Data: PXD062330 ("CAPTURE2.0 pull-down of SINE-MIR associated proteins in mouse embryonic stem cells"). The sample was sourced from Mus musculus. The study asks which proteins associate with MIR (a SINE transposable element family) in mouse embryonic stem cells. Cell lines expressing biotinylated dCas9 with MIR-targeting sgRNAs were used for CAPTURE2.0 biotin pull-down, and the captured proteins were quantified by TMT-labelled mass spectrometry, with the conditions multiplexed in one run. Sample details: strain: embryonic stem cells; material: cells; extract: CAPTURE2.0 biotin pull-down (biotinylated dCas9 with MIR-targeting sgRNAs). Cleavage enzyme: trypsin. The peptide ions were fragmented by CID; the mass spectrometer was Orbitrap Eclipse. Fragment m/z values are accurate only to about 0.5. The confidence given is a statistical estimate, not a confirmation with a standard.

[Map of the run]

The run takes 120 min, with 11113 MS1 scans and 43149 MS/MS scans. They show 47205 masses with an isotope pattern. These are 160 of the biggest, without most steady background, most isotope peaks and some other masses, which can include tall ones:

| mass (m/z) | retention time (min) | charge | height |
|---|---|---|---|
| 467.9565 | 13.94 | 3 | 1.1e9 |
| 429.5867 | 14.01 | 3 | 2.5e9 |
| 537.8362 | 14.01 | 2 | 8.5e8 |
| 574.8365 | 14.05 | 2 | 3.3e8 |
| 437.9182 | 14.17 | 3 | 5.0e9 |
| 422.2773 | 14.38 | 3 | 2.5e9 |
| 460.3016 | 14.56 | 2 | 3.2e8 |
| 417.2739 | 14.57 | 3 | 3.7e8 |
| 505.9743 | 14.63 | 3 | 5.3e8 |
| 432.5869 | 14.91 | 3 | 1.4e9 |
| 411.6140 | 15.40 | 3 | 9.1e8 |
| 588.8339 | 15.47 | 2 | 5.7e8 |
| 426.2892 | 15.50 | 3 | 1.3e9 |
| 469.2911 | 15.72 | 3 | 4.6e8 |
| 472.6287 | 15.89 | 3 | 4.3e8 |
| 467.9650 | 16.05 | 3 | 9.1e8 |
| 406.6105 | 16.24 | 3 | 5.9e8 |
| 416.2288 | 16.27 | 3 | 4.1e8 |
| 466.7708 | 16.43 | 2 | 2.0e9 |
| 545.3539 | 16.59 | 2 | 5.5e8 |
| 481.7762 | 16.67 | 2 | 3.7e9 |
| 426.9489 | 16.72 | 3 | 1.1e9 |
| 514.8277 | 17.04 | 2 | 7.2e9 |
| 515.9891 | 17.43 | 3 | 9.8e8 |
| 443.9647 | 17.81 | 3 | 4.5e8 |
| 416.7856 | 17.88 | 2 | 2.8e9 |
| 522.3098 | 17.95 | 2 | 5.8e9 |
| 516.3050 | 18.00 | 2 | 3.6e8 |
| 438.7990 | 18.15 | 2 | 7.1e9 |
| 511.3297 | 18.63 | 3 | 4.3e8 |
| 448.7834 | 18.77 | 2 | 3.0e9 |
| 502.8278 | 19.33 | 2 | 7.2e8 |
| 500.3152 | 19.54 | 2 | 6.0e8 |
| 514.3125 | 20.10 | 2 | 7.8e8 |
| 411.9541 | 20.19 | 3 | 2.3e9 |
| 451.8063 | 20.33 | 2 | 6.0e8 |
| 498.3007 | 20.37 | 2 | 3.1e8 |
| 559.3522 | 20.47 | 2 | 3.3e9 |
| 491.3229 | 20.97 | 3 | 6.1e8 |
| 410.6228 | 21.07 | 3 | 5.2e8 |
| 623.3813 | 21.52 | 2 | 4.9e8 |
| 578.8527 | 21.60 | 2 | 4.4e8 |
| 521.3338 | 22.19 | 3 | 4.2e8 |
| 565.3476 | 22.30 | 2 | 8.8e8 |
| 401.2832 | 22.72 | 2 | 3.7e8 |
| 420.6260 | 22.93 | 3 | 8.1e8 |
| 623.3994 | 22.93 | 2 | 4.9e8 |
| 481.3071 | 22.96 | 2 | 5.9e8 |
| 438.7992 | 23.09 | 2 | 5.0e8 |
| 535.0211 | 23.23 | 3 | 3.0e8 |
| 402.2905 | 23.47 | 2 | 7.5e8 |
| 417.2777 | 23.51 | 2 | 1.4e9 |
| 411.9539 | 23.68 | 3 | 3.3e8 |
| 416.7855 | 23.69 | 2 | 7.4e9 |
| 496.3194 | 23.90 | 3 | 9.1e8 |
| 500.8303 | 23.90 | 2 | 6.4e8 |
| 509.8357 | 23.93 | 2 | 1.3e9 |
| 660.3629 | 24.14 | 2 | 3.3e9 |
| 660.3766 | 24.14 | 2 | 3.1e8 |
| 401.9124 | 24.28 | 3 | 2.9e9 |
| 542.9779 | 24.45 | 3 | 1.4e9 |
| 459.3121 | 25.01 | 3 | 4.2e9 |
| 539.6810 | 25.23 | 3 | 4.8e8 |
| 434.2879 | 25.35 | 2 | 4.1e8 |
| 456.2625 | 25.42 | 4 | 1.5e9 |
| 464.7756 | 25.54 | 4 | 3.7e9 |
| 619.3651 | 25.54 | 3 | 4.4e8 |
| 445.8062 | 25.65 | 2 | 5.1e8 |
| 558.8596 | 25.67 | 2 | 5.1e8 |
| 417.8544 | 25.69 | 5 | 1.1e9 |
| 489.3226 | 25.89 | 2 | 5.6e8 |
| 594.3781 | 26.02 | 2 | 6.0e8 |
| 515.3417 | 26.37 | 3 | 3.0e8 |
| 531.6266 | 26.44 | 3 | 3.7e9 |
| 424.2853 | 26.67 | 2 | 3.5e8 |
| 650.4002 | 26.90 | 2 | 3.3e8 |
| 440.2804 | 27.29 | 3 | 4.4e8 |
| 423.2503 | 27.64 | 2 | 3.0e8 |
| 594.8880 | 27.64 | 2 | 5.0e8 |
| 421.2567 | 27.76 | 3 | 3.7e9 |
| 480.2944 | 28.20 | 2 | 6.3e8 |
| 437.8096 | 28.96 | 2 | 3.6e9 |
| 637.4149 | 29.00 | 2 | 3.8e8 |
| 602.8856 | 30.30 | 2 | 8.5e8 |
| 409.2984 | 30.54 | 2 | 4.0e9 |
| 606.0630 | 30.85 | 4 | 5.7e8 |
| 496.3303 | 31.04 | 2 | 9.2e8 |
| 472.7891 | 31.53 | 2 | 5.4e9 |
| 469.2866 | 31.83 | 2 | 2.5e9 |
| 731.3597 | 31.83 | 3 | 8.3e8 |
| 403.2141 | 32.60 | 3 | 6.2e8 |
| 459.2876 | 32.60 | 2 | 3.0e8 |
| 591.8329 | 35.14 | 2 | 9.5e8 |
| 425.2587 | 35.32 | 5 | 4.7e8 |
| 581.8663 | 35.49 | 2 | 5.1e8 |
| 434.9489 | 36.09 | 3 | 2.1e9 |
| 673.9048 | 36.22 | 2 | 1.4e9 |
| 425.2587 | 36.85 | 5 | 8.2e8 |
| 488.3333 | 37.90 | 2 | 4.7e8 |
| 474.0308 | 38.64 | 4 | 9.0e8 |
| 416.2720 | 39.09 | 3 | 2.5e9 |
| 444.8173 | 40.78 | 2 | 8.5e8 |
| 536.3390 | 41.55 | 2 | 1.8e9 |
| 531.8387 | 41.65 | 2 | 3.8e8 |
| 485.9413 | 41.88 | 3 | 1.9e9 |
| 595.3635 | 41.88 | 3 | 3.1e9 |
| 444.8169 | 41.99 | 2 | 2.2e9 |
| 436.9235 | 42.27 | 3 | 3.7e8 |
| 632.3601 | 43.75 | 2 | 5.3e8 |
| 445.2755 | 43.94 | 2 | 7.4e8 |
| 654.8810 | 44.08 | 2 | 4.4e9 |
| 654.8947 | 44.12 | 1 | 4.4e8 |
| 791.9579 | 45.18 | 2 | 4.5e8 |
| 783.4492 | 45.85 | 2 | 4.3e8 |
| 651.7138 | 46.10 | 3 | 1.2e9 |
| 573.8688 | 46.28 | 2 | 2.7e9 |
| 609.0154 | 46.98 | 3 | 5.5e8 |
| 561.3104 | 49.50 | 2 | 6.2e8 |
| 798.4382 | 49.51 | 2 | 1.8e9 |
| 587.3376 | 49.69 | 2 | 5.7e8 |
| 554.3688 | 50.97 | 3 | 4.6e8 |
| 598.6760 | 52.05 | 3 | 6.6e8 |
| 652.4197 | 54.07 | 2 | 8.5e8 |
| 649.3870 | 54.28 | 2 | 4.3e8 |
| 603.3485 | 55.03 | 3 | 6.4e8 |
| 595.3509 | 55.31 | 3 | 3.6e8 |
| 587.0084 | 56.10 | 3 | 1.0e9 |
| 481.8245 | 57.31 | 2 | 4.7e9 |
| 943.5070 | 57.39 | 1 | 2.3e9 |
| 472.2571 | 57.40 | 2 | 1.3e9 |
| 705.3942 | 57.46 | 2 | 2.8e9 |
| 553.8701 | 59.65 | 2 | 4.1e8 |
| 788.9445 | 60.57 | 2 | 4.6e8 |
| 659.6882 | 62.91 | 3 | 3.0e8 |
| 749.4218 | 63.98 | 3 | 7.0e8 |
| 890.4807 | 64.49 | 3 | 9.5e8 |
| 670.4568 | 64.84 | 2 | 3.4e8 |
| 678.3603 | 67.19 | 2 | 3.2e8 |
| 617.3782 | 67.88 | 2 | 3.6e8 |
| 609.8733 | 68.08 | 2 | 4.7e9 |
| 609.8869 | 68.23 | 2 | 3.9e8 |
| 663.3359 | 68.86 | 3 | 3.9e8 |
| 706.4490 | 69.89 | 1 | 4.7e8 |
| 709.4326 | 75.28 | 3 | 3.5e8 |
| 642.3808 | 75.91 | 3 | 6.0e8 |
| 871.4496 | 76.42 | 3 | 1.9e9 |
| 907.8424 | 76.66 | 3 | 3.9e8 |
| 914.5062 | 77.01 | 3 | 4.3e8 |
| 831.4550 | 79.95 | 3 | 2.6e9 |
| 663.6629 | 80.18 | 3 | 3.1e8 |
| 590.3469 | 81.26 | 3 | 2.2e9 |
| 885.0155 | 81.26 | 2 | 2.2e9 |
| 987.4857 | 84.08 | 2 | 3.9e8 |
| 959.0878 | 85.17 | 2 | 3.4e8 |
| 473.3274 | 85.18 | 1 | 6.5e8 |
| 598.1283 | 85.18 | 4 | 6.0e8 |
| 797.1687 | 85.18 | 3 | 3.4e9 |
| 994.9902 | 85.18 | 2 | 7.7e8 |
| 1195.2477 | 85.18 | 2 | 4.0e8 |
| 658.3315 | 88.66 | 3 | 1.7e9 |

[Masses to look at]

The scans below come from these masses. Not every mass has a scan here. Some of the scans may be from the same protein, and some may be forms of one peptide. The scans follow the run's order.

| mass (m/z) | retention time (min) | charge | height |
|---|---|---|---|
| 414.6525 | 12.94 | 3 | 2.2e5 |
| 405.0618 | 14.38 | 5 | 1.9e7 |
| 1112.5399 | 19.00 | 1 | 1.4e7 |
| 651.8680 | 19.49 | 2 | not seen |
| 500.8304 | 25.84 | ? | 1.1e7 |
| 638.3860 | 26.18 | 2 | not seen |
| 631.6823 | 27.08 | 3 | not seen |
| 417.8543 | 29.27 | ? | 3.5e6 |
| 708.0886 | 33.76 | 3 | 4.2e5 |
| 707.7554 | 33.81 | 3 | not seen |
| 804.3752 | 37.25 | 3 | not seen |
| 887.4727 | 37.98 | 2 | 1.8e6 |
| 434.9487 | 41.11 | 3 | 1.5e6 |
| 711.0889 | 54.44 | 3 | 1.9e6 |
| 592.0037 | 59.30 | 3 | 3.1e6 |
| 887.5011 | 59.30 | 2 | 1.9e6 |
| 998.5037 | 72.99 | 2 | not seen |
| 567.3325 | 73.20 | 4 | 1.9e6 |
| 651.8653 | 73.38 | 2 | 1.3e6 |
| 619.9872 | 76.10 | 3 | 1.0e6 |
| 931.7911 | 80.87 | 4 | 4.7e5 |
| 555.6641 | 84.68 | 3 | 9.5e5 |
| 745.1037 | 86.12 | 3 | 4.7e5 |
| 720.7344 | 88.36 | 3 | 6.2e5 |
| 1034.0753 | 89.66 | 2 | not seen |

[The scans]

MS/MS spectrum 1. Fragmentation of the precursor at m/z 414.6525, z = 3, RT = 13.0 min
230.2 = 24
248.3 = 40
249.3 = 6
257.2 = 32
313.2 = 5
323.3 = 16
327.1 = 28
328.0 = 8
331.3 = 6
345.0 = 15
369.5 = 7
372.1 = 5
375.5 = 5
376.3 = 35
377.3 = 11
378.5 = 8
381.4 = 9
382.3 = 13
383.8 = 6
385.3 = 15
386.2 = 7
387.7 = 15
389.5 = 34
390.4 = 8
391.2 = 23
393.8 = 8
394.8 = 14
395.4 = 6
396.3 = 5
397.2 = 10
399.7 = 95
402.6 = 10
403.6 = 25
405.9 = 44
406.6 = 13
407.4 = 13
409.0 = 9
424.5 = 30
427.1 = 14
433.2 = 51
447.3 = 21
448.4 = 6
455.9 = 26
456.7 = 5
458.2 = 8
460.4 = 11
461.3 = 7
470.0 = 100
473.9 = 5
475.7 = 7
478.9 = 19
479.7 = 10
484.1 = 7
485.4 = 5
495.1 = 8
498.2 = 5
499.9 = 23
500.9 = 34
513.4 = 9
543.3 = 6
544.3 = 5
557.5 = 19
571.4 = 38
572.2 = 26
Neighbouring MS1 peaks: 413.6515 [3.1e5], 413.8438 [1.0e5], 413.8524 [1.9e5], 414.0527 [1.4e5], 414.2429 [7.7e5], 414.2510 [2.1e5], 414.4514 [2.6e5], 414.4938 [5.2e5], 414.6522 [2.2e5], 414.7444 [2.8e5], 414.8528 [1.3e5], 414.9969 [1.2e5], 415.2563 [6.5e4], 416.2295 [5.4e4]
ID: unidentified

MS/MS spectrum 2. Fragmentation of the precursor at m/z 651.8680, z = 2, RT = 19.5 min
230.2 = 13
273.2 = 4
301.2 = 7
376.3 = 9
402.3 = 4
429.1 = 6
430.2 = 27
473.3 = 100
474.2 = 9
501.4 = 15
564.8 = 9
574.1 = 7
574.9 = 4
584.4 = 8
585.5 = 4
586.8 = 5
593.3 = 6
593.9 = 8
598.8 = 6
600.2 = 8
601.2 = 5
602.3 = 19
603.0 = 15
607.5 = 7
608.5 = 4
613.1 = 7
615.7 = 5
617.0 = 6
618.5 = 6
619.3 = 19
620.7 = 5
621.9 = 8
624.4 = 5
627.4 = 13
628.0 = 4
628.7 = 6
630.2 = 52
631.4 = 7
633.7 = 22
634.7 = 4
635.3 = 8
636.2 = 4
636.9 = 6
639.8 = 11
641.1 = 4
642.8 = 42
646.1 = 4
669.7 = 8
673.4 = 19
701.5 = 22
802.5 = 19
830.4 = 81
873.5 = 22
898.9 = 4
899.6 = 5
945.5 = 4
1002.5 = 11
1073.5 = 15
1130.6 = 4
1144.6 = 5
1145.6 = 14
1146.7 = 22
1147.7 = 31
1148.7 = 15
ID: (tmt)-AEAEAEPK(tmt)
How sure: secure, 99%
Competing matches: none
Marked peaks: 273.2 (a1) | 301.2 (b1) | 376.3 (y1) | 402.3 (a2) | 430.2 (b2) | 473.3 (y2 or a3) | 501.4 (b3) | 584.4 (y3-H2O) | 585.5 (y3-H2O isotope) | 602.3 (y3) | 630.2 (b4) | 642.8 (precursor-H2O 2+) | 673.4 (y4) | 701.5 (b5) | 802.5 (y5) | 830.4 (b6) | 873.5 (y6) | 899.6 (a7) | 1002.5 (y7)

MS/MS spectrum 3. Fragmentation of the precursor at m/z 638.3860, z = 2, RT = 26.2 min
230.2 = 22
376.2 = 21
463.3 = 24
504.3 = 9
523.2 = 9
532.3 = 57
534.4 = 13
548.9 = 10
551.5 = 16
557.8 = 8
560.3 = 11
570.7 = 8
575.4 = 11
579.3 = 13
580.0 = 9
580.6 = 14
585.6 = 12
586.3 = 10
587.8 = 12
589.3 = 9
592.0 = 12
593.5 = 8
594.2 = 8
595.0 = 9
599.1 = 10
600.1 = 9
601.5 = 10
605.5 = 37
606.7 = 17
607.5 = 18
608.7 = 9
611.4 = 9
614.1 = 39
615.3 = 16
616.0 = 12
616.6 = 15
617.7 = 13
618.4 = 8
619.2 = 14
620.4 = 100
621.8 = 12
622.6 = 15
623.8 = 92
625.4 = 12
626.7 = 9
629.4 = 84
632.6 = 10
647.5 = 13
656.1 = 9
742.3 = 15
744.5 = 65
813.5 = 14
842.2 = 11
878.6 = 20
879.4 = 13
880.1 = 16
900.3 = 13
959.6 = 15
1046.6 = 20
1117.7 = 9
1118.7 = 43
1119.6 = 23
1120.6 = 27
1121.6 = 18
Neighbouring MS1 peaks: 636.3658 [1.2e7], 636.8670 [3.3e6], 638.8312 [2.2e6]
ID: (tmt)-SSQPLASK(tmt)
How sure: secure, 99%
Competing matches: none
Marked peaks: 376.2 (a2 or y1) | 463.3 (y2) | 504.3 (a3) | 532.3 (b3) | 534.4 (y3) | 611.4 (b4-H2O) | 629.4 (precursor-H2O 2+) | 647.5 (y4) | 744.5 (y5) | 813.5 (b6) | 959.6 (y7)

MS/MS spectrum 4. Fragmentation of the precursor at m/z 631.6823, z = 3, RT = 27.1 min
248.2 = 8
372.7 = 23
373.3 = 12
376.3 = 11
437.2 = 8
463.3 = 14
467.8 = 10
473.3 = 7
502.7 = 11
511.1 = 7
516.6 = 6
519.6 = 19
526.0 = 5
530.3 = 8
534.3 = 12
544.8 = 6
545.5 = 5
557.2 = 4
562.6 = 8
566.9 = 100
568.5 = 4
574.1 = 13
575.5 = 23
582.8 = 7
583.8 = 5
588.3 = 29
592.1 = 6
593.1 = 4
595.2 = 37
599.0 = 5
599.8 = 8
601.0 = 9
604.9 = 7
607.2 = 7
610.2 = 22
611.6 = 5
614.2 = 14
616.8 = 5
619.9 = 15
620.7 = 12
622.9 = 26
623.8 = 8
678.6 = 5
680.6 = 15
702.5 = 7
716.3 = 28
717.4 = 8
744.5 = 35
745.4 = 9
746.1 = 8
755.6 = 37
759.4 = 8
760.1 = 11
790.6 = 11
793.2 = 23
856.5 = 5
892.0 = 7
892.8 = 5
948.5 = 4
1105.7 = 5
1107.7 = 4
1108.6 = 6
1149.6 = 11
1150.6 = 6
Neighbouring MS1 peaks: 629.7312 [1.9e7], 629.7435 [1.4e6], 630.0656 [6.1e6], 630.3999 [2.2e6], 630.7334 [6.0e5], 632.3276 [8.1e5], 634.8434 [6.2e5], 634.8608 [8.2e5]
Compared with scan 3, this peptide measures about 617.27 Da heavier. Shared peaks include that scan's y2, y3 and y5. Shifted by that mass: scan 3's b3 to 1149.6 (b9 here).
ID: (ac)-SESGSK(tmt)SSQPLASK(tmt)
How sure: secure, 99%
Competing matches: none
Marked peaks: 372.7 (y5 2+) | 376.3 (y1) | 463.3 (y2) | 467.8 (b7 2+) | 534.3 (y3) | 575.5 (b9 2+) | 680.6 (b11 2+) | 702.5 (y9 2+) | 716.3 (b12 2+) | 744.5 (y5) | 745.4 (y5 isotope) | 759.4 (b13 2+) | 1149.6 (b9) | 1150.6 (b9 isotope)

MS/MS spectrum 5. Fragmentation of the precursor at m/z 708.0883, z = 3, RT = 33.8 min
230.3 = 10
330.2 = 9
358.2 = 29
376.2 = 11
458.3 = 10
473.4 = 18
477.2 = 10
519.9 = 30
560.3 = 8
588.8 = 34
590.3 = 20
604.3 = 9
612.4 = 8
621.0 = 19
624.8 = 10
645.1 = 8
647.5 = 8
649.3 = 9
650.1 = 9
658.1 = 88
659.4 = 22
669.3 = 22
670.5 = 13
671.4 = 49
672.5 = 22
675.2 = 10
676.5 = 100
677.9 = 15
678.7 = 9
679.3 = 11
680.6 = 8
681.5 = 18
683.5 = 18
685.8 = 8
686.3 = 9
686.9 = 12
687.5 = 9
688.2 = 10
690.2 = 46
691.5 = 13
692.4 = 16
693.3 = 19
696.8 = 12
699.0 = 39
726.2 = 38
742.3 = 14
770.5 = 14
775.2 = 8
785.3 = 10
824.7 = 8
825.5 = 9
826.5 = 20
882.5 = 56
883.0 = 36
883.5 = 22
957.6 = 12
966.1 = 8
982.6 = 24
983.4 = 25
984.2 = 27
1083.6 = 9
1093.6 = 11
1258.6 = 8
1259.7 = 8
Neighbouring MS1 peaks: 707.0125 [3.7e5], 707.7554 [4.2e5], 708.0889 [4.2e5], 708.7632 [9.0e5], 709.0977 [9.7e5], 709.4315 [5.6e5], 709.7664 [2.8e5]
ID: (tmt)-QPPK(tmt)EPSEVPTPK(tmt) selected as M+1
How sure: secure, 99%
Competing matches: none
Marked peaks: 330.2 (a1) | 358.2 (b1) | 376.2 (y1) | 473.4 (y2) | 519.9 (b5 2+) | 588.8 (y12 3+) | 612.4 (b7 2+) | 671.4 (y4) | 672.5 (y4 isotope) | 676.5 (b8 2+) | 726.2 (b9 2+) | 770.5 (y5) | 882.5 (y12 2+) | 1083.6 (y8)

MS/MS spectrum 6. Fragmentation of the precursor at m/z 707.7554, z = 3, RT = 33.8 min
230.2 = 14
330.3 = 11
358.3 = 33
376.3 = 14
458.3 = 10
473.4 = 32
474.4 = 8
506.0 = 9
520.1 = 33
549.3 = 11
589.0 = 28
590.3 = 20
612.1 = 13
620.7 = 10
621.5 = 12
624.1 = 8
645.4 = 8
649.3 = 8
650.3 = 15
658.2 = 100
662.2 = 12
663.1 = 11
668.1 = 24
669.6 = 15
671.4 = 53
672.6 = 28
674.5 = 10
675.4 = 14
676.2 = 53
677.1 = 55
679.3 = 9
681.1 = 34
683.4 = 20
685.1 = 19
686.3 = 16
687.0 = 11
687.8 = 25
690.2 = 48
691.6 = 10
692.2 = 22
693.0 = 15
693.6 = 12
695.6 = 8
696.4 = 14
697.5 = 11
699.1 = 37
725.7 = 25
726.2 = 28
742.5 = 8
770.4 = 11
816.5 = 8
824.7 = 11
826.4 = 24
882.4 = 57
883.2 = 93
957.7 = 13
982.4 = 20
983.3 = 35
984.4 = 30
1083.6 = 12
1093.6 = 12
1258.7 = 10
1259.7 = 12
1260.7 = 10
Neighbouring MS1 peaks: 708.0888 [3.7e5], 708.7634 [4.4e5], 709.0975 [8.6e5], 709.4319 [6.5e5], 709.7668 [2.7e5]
ID: (tmt)-QPPK(tmt)EPSEVPTPK(tmt)
How sure: secure, 98%
Competing matches: none
Marked peaks: 330.3 (a1) | 358.3 (b1) | 376.3 (y1) | 473.4 (y2) | 474.4 (y2 isotope) | 520.1 (b5 2+) | 589.0 (y12 3+) | 612.1 (b7 2+) | 671.4 (y4) | 672.6 (y4 isotope) | 676.2 (b8 2+) | 726.2 (b9 2+) | 770.4 (y5) | 882.4 (y12 2+) | 1083.6 (y8)

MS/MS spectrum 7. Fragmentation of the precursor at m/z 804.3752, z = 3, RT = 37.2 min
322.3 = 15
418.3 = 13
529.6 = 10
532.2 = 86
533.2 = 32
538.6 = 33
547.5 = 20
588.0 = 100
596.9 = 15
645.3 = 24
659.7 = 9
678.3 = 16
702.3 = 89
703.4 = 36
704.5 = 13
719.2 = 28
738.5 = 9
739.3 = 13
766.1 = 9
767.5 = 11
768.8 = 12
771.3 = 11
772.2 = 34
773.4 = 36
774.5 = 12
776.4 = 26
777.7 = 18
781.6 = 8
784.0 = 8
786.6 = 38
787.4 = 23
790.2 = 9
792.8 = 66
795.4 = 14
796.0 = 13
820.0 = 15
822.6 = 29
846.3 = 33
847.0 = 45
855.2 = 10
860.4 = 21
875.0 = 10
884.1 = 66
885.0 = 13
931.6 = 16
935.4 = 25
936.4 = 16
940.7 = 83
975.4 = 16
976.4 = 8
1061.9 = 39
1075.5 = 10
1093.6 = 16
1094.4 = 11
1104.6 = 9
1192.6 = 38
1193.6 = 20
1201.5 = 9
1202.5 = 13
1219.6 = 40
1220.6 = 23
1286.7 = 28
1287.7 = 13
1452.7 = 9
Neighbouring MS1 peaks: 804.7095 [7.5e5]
ID: (tmt)-AVYDEQGTVDEDSAGLNQDR
How sure: secure, 99%
Competing matches: none
Marked peaks: 418.3 (y3) | 532.2 (y4) | 533.2 (y4 isotope) | 645.3 (y5) | 659.7 (y12 2+) | 678.3 (b4) | 702.3 (y6) | 703.4 (y6 isotope) | 739.3 (y14 2+) | 767.5 (b12-H2O 2+) | 773.4 (y7) | 774.5 (y7 isotope) | 776.4 (b12 2+) | 820.0 (b13 2+) | 846.3 (b14-H2O 2+) | 860.4 (y8) | 875.0 (b15-H2O 2+) | 884.1 (b15 2+) | 931.6 (b16-H2O 2+) | 935.4 (b6) | 936.4 (b6 isotope) | 940.7 (b16 2+) | 975.4 (y9) | 976.4 (y9 isotope) | 1061.9 (b18 2+) | 1075.5 (b8-H2O) | 1093.6 (b8) | 1094.4 (b8 isotope) | 1104.6 (y10) | 1192.6 (b9) | 1193.6 (b9 isotope) | 1201.5 (y11-H2O) | 1202.5 (y11-NH3) | 1219.6 (y11) | 1220.6 (y11 isotope)

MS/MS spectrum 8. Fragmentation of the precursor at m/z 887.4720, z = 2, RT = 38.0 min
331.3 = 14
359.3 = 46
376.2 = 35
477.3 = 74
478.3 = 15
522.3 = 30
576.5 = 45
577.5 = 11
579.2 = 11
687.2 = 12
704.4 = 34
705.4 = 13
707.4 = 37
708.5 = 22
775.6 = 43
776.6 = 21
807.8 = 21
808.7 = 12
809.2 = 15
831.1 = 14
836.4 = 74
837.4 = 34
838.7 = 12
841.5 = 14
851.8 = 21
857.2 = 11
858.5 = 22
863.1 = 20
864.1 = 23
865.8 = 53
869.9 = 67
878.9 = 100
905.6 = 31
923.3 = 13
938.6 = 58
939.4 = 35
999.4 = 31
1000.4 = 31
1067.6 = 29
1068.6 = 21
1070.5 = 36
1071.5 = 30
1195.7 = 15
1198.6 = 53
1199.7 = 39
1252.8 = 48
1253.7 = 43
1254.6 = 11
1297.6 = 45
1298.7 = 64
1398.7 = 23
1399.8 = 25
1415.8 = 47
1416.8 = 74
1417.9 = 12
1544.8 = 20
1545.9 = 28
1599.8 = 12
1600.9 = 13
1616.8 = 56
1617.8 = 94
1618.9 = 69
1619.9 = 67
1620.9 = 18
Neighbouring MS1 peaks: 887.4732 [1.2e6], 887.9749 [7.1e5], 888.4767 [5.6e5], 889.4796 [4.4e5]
ID: (tmt)-EYGQEYAQVTK(tmt)
How sure: secure, 99%
Competing matches: none
Marked peaks: 331.3 (a1) | 359.3 (b1) | 376.2 (y1) | 477.3 (y2) | 478.3 (y2 isotope) | 522.3 (b2) | 576.5 (y3) | 577.5 (y3 isotope) | 579.2 (b3) | 704.4 (y4) | 705.4 (y4 isotope) | 707.4 (b4) | 708.5 (b4 isotope) | 775.6 (y5) | 776.6 (y5 isotope) | 836.4 (b5) | 837.4 (b5 isotope) | 938.6 (y6) | 939.4 (y6 isotope) | 999.4 (b6) | 1067.6 (y7) | 1068.6 (y7 isotope) | 1070.5 (b7) | 1071.5 (b7 isotope) | 1195.7 (y8) | 1198.6 (b8) | 1199.7 (b8 isotope) | 1252.8 (y9) | 1253.7 (y9 isotope) | 1297.6 (b9) | 1398.7 (b10) | 1399.8 (b10 isotope) | 1415.8 (y10)

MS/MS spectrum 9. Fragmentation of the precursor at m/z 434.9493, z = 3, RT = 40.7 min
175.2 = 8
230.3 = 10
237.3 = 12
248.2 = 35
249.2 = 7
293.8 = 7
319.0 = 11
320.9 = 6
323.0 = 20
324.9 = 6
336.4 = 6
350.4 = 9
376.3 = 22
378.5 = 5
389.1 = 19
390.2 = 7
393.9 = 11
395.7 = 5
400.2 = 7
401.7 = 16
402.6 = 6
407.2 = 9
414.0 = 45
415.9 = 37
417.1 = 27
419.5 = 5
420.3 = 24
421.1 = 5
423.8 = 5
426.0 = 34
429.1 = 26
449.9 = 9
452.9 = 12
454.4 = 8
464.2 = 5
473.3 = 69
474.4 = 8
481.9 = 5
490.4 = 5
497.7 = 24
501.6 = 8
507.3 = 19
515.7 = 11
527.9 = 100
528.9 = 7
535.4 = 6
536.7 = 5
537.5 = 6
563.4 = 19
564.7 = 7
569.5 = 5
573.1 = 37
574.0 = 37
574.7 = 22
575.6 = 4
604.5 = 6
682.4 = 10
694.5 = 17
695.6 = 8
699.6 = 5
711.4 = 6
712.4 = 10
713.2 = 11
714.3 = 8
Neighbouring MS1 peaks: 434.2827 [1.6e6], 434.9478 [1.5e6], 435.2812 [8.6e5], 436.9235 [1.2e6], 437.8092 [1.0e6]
ID: unknown

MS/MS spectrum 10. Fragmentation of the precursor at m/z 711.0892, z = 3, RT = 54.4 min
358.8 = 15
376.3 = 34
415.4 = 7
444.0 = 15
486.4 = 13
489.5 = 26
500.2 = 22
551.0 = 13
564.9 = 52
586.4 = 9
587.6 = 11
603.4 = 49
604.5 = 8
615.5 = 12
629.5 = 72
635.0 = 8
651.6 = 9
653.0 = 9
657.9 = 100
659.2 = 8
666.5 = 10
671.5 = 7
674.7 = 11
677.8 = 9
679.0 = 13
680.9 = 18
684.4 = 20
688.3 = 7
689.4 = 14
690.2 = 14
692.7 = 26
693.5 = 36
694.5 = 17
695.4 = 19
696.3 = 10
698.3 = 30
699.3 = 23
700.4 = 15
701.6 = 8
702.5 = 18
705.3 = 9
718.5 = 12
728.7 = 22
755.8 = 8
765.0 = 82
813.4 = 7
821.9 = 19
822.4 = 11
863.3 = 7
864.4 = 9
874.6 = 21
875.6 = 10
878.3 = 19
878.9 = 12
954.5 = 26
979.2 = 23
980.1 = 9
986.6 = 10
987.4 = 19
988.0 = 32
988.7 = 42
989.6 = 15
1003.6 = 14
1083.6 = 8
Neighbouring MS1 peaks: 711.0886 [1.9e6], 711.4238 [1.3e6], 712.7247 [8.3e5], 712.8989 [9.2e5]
ID: (tmt)-K(tmt)ELGLEEGVDNLK(tmt)
How sure: secure, 99%
Competing matches: none
Marked peaks: 358.8 (b2 2+) | 376.3 (y1) | 415.4 (b3 2+) | 444.0 (b4 2+) | 489.5 (y2) | 564.9 (b6 2+) | 587.6 (b1) | 603.4 (y3) | 604.5 (y3 isotope) | 629.5 (b7 2+) | 657.9 (b8 2+) | 705.3 (precursor-H2O 3+) | 718.5 (y4) | 755.8 (b10-H2O 2+) | 765.0 (b10 2+) | 822.4 (b11 2+) | 874.6 (y6) | 875.6 (y6 isotope) | 878.9 (b12 2+) | 1003.6 (y7)

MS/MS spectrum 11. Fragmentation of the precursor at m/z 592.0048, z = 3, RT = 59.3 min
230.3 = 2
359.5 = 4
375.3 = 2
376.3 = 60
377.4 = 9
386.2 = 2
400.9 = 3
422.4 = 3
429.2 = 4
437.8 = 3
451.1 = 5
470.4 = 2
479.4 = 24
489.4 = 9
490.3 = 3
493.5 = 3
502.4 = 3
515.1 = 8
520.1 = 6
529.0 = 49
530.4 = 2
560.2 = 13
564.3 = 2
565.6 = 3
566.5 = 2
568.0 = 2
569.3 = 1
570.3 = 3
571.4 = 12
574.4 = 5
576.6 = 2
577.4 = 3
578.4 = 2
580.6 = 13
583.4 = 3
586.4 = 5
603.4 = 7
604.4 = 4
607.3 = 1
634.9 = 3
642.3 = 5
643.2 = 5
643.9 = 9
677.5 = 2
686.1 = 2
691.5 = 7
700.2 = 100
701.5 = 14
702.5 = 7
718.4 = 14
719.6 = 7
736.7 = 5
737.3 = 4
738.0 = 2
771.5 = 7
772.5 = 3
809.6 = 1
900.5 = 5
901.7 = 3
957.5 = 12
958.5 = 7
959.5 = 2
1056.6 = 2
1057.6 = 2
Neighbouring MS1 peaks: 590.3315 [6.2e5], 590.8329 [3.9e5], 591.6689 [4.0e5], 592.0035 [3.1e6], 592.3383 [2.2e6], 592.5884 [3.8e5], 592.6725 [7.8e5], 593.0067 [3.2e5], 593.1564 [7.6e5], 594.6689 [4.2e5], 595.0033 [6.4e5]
Relative to scan 10, this peptide measures about 357.25 Da lighter. Shared peaks include that scan's y1, y2, y3 and y4. Moved by the same mass, divided by the ion's charge: that scan's b8 2+ to 479.4 (b7 2+ here), b12 2+ to 700.2 (b11 2+ here).
ID: (tmt)-ELGLEEGVDNLK(tmt)
How sure: secure, 99%
Competing matches: none
Marked peaks: 376.3 (y1) | 377.4 (y1 isotope) | 437.8 (y6 2+) | 479.4 (b7 2+) | 489.4 (y2) | 490.3 (y2 isotope) | 502.4 (y7 2+) | 529.0 (b8 2+) | 603.4 (y3) | 642.3 (b4) | 700.2 (b11 2+) | 718.4 (y4) | 719.6 (y4 isotope) | 771.5 (b5) | 772.5 (b5 isotope) | 900.5 (b6) | 957.5 (b7) | 958.5 (b7 isotope) | 1056.6 (b8) | 1057.6 (b8 isotope)

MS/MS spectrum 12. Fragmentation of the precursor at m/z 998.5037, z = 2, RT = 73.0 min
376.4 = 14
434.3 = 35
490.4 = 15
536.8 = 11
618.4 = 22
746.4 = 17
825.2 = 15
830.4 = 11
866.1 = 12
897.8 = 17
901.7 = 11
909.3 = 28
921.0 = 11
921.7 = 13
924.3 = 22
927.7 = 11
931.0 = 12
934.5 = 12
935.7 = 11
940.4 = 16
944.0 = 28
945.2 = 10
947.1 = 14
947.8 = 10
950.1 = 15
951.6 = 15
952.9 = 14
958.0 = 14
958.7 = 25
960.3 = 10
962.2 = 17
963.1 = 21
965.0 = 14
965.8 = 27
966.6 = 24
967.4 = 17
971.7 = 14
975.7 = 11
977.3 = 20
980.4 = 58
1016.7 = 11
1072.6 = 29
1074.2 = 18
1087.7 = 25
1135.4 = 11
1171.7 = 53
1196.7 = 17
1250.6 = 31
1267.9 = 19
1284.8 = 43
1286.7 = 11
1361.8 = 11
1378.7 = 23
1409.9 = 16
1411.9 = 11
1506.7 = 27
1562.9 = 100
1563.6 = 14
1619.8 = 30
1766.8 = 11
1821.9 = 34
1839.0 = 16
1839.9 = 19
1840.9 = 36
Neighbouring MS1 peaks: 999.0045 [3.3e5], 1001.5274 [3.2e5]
ID: (tmt)-FLQQYYVIYDSGDR
How sure: secure, 99%
Competing matches: none
Marked peaks: 434.3 (y4) | 490.4 (b2) | 618.4 (b3) | 746.4 (b4) | 924.3 (y8) | 1072.6 (b6) | 1087.7 (y9) | 1171.7 (b7) | 1250.6 (y10) | 1284.8 (b8) | 1378.7 (y11) | 1506.7 (y12) | 1562.9 (b10) | 1619.8 (y13) | 1821.9 (b13)

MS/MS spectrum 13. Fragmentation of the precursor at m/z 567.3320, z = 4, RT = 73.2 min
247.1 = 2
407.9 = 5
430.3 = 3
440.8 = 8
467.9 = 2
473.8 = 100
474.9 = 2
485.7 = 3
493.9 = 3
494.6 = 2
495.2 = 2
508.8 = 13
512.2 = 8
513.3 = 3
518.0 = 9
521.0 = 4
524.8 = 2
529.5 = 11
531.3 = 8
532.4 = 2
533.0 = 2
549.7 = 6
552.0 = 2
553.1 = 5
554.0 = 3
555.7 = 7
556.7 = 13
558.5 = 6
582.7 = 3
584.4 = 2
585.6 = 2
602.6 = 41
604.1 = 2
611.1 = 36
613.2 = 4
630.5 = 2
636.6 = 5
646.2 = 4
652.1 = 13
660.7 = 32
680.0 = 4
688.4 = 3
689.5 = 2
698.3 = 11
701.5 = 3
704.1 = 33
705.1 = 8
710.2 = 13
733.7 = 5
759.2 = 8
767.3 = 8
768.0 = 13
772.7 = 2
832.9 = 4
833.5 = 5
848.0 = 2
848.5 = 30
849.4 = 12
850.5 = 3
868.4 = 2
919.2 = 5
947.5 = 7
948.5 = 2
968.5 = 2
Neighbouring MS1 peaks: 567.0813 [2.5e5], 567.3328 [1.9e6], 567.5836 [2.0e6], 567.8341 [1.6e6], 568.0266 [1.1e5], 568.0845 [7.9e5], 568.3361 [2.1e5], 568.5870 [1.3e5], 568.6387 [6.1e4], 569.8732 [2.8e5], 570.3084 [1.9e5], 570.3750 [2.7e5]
ID: (tmt)-TVTAMDVVYALK(tmt)RQGR
How sure: secure, 99%
Competing matches: none
Marked peaks: 430.3 (b2) | 440.8 (y9 3+) | 473.8 (y10 3+) | 512.2 (y11 3+) | 529.5 (y7 2+) | 531.3 (b3) | 532.4 (b3 isotope) | 584.4 (b4-H2O) | 602.6 (b4) | 611.1 (y8 2+) | 652.1 (y9-NH3 2+) | 660.7 (y9 2+) | 698.3 (b15 3+) | 710.2 (y10 2+) | 848.5 (b6) | 849.4 (b6 isotope) | 919.2 (y14 2+) | 947.5 (b7) | 948.5 (b7 isotope)

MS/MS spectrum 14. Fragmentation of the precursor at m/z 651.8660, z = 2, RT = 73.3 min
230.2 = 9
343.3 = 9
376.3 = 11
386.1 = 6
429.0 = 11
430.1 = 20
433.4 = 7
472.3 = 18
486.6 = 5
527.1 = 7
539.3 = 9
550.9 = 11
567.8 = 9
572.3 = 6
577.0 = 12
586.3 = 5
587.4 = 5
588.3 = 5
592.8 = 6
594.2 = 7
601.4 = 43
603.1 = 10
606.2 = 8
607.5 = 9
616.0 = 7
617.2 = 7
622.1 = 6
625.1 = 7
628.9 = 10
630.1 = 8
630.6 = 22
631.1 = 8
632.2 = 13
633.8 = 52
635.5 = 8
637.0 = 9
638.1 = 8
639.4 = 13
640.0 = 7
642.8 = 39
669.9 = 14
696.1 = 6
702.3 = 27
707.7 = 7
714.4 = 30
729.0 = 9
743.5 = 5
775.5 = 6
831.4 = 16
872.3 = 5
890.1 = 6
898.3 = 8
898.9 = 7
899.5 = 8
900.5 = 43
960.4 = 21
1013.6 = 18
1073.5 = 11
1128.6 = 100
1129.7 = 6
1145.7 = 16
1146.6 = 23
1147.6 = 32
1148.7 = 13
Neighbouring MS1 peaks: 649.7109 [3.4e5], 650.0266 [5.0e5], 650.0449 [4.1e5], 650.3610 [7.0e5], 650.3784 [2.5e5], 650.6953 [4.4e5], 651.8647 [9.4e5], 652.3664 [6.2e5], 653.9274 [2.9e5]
ID: (tmt)-LEELWLDR
How sure: secure, 99%
Competing matches: none
Marked peaks: 343.3 (b1) | 386.1 (y3-NH3) | 472.3 (b2) | 572.3 (y4-NH3) | 601.4 (b3) | 642.8 (precursor-H2O 2+) | 702.3 (y5) | 714.4 (b4) | 831.4 (y6) | 900.5 (b5) | 960.4 (y7) | 1013.6 (b6) | 1128.6 (b7) | 1129.7 (b7 isotope)

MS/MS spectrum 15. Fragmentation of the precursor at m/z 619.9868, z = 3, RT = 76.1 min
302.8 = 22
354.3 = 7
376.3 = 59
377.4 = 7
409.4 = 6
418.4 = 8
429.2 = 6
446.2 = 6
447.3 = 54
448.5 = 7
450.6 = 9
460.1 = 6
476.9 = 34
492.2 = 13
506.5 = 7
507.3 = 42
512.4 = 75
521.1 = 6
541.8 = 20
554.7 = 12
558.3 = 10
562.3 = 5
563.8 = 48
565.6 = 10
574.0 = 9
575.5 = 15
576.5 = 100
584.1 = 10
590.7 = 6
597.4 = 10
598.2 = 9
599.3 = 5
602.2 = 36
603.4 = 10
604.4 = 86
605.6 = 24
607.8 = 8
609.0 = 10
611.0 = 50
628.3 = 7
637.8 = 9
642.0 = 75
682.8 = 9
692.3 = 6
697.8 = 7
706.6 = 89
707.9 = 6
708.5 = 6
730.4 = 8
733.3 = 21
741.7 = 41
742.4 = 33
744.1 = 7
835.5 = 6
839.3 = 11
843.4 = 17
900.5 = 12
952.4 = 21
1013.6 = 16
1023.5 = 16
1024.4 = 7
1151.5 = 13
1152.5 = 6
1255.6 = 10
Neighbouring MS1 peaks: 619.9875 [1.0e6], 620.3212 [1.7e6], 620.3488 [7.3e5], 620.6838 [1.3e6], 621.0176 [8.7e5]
ID: (tmt)-EMDSFLAQMEAK(tmt)
How sure: secure, 99%
Competing matches: none
Marked peaks: 354.3 (y4 2+) | 376.3 (y1) | 377.4 (y1 isotope) | 418.4 (y5 2+) | 447.3 (y2) | 448.5 (y2 isotope) | 476.9 (b6 2+) | 512.4 (b7 2+) | 558.3 (y3-H2O) | 576.5 (b8 2+ or y3) | 584.1 (y8 2+) | 642.0 (b9 2+) | 692.3 (b4) | 706.6 (b10 2+) | 835.5 (y5) | 839.3 (b5) | 952.4 (b6) | 1023.5 (b7) | 1024.4 (b7 isotope) | 1151.5 (b8) | 1152.5 (b8 isotope)

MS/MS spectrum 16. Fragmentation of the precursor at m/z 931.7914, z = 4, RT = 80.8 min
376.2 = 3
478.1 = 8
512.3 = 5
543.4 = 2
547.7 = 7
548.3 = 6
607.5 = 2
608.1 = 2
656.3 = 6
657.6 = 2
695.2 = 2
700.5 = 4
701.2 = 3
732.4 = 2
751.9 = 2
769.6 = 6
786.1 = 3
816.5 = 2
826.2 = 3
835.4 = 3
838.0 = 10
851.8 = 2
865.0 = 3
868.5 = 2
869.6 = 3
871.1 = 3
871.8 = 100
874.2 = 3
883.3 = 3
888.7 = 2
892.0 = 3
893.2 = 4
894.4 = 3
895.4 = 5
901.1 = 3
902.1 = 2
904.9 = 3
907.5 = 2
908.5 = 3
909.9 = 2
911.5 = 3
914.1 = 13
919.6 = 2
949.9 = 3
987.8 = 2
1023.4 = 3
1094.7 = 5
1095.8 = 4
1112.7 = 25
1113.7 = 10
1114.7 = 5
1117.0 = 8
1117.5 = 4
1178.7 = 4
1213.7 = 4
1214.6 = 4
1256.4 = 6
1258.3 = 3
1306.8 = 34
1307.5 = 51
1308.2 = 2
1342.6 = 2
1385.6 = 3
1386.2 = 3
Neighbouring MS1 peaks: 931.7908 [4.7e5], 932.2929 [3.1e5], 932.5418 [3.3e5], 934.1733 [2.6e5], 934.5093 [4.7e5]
ID: (tmt)-ISIIINASAPPYTVQNELK(tmt)PEQIEQLK(tmt)
How sure: secure, 99%
Competing matches: none
Marked peaks: 376.2 (y1) | 478.1 (b7 2+) | 543.4 (b3) | 769.6 (b5) | 871.8 (y18 3+) | 1094.7 (b9-H2O) | 1095.8 (b9-H2O isotope) | 1112.7 (b9) | 1113.7 (b9 isotope) | 1213.7 (y8) | 1256.4 (b19 2+) | 1258.3 (y17 2+) | 1306.8 (b11 or y18 2+)

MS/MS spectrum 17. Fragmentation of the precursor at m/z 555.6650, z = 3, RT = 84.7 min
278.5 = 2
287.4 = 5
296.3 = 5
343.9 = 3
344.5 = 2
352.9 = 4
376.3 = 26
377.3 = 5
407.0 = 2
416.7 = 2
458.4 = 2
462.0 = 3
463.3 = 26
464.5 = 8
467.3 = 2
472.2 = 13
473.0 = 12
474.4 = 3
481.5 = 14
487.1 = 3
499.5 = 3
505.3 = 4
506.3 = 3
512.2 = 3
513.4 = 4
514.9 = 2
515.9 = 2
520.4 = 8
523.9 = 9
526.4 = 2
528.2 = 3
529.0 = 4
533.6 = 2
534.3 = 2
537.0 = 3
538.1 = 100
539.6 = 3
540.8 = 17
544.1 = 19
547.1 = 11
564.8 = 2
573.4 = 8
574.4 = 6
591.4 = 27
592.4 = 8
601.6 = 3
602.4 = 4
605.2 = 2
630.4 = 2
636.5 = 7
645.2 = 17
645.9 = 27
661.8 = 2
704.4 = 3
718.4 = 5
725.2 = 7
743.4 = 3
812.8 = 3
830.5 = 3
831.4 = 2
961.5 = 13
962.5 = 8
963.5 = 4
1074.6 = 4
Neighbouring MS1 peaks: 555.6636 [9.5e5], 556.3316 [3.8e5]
ID: (tmt)-TWLLSMIQSK(tmt)
How sure: secure, 99%
Competing matches: none
Marked peaks: 376.3 (y1) | 377.3 (y1 isotope) | 462.0 (y6 2+) | 463.3 (y2) | 464.5 (y2 isotope) | 472.2 (b6-H2O 2+) | 481.5 (b6 2+) | 538.1 (b7 2+) | 573.4 (y3-H2O) | 591.4 (y3) | 592.4 (y3 isotope) | 630.4 (b3) | 645.2 (b9 2+) | 704.4 (y4) | 743.4 (b4) | 830.5 (b5) | 961.5 (b6) | 962.5 (b6 isotope) | 1074.6 (b7)

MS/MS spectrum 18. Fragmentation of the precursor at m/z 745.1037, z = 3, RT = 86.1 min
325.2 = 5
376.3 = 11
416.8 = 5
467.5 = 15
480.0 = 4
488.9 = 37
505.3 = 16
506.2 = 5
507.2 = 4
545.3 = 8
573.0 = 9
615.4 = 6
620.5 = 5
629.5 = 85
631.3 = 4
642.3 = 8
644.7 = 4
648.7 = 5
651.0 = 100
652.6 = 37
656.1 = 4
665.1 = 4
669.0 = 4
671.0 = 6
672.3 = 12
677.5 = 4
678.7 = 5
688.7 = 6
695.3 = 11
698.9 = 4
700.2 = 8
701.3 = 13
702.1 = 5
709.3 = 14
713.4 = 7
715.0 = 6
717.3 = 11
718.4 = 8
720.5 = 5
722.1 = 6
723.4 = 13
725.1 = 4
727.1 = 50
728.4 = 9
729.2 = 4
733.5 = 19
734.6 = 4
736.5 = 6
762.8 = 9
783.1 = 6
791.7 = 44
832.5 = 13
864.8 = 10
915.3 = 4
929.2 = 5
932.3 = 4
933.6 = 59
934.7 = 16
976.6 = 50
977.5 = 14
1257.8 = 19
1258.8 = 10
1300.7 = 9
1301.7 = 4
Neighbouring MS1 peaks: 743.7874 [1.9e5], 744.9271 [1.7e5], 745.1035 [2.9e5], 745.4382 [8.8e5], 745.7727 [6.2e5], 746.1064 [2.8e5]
ID: (tmt)-YILNVTPNLPNLFEK(tmt)
How sure: secure, 99%
Competing matches: none
Marked peaks: 376.3 (y1) | 467.5 (b6 2+) | 488.9 (y6 2+) | 505.3 (y2) | 545.3 (y7 2+) | 573.0 (b8 2+) | 620.5 (b9-H2O 2+) | 629.5 (b9 2+) | 642.3 (y9-NH3 2+ or y9-H2O 2+) | 651.0 (y9 2+) | 652.6 (y3) | 669.0 (b10-H2O 2+) | 701.3 (y10 2+) | 733.5 (b4) | 734.6 (b4 isotope) | 791.7 (b12 2+) | 832.5 (b5) | 864.8 (y13 2+) | 933.6 (b6) | 934.7 (b6 isotope) | 976.6 (y6) | 977.5 (y6 isotope) | 1257.8 (b9) | 1258.8 (b9 isotope) | 1300.7 (y9) | 1301.7 (y9 isotope)

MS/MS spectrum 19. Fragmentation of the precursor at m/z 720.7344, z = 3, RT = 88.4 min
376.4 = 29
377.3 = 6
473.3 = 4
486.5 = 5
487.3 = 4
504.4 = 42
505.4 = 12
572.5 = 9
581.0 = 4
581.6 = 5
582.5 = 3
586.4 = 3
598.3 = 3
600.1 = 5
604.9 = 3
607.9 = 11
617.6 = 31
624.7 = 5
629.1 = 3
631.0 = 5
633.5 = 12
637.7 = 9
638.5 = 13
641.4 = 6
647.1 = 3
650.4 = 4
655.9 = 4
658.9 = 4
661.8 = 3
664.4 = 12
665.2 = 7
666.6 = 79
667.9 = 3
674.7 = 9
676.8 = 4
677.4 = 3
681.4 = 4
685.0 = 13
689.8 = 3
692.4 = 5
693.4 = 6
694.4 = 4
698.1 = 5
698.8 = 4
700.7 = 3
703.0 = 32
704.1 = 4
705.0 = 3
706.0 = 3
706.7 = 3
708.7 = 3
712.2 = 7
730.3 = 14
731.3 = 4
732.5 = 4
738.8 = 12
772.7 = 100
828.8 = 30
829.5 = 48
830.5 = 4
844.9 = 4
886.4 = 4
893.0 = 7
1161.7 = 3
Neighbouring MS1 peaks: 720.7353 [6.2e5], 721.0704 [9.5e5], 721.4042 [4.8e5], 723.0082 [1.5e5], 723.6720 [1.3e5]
ID: (tmt)-EEWDADSVLGVLLQK(tmt)
How sure: secure, 99%
Competing matches: none
Marked peaks: 376.4 (y1) | 377.3 (y1 isotope) | 504.4 (y2) | 505.4 (y2 isotope) | 572.5 (b8-H2O 2+) | 617.6 (y3) | 637.7 (b9 2+) | 666.6 (b10 2+) | 730.3 (y4) | 731.3 (y4 isotope) | 772.7 (b12 2+) | 828.8 (b13 2+ or y13-NH3 2+) | 829.5 (y5) | 830.5 (y5 isotope) | 1161.7 (b8)

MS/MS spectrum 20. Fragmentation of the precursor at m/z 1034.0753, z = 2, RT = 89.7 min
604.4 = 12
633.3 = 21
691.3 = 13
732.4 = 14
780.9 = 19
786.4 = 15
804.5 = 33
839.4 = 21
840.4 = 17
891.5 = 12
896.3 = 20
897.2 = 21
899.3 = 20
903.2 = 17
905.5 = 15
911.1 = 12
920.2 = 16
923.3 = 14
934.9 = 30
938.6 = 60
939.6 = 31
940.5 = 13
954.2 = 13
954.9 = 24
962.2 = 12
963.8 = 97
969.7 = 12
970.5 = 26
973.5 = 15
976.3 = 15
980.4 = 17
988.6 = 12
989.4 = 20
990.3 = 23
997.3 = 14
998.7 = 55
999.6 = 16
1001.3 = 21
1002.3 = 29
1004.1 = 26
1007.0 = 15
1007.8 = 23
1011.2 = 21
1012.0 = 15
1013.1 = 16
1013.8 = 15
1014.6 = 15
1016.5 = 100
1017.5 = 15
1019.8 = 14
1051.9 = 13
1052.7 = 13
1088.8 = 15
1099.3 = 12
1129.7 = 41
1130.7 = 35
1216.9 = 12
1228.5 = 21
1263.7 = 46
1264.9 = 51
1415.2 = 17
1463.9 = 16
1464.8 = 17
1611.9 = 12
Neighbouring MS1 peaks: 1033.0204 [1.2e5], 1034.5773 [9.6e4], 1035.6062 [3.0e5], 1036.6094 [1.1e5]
ID: (tmt)-NLFSLPIDVPFSGLYR
How sure: probable, 90%
Competing matches: none
Marked peaks: 604.4 (b3) | 691.3 (b4) | 732.4 (y13 2+) | 786.4 (b5-H2O) | 804.5 (b5) | 839.4 (y7) | 938.6 (y8) | 939.6 (y8 isotope) | 1014.6 (b7) | 1129.7 (b8) | 1130.7 (b8 isotope) | 1263.7 (y11) | 1463.9 (y13) | 1464.8 (y13 isotope)

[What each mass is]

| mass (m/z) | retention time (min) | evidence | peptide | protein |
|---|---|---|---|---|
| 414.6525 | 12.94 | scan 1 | unassigned | - |
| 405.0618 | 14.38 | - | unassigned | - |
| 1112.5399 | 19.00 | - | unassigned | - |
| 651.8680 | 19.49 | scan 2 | (tmt)-AEAEAEPK(tmt) | Dusp9 |
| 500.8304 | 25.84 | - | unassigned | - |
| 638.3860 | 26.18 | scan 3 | (tmt)-SSQPLASK(tmt) | Hmga1 |
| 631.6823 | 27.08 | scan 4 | (ac)-SESGSK(tmt)SSQPLASK(tmt) | Hmga1 |
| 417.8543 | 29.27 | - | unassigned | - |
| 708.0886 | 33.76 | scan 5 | (tmt)-QPPK(tmt)EPSEVPTPK(tmt) selected as M+1 | a variant or close relative of Hmga1 |
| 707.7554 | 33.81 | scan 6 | (tmt)-QPPK(tmt)EPSEVPTPK(tmt) | a variant or close relative of Hmga1 |
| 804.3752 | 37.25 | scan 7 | (tmt)-AVYDEQGTVDEDSAGLNQDR | Dnajc9 |
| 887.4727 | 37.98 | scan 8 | (tmt)-EYGQEYAQVTK(tmt) | a variant or close relative of Eif1ax |
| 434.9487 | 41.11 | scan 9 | unassigned | - |
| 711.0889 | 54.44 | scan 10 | (tmt)-K(tmt)ELGLEEGVDNLK(tmt) | Dnajc9 |
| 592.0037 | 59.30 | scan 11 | (tmt)-ELGLEEGVDNLK(tmt) | Dnajc9 |
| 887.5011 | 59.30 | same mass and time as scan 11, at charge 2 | (tmt)-ELGLEEGVDNLK(tmt) | Dnajc9 |
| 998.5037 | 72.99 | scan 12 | (tmt)-FLQQYYVIYDSGDR | Nxf1 |
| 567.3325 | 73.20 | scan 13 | (tmt)-TVTAMDVVYALK(tmt)RQGR | H4c1 |
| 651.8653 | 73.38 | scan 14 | (tmt)-LEELWLDR | Nxf1 |
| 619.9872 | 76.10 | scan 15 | (tmt)-EMDSFLAQMEAK(tmt) | Dnajc9 |
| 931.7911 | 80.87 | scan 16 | (tmt)-ISIIINASAPPYTVQNELK(tmt)PEQIEQLK(tmt) | Nxf1 |
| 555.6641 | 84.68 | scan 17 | (tmt)-TWLLSMIQSK(tmt) | Nxf1 |
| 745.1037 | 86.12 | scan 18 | (tmt)-YILNVTPNLPNLFEK(tmt) | Dusp9 |
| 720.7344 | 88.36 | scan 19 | (tmt)-EEWDADSVLGVLLQK(tmt) | Dusp9 |
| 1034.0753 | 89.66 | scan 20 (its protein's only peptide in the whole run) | (tmt)-NLFSLPIDVPFSGLYR | Cyp26a1 (rests on one peptide) |

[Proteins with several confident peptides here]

- Scans 2, 18 and 19: 3 peptides of Dual specificity protein phosphatase (Dusp9, Q7TNL7). These scans cover residues 104-111, 166-180 and 300-314 of its 452 residues.
- Scans 3, 4, 5 and 6: 3 peptides of High mobility group protein HMG-I/HMG-Y (Hmga1, P17095) or of its close relatives.
- Scans 7, 10, 11 and 15: 4 peptides of DnaJ homolog subfamily C member 9 (Dnajc9, Q91WN1). These scans cover residues 76-95, 205-217 and 230-241 of its 259 residues.
- Scans 12, 14, 16 and 17: 4 peptides of Nuclear RNA export factor 1 (Nxf1, Q99JX7). These scans cover residues 132-141, 186-212, 316-323 and 389-402 of its 618 residues.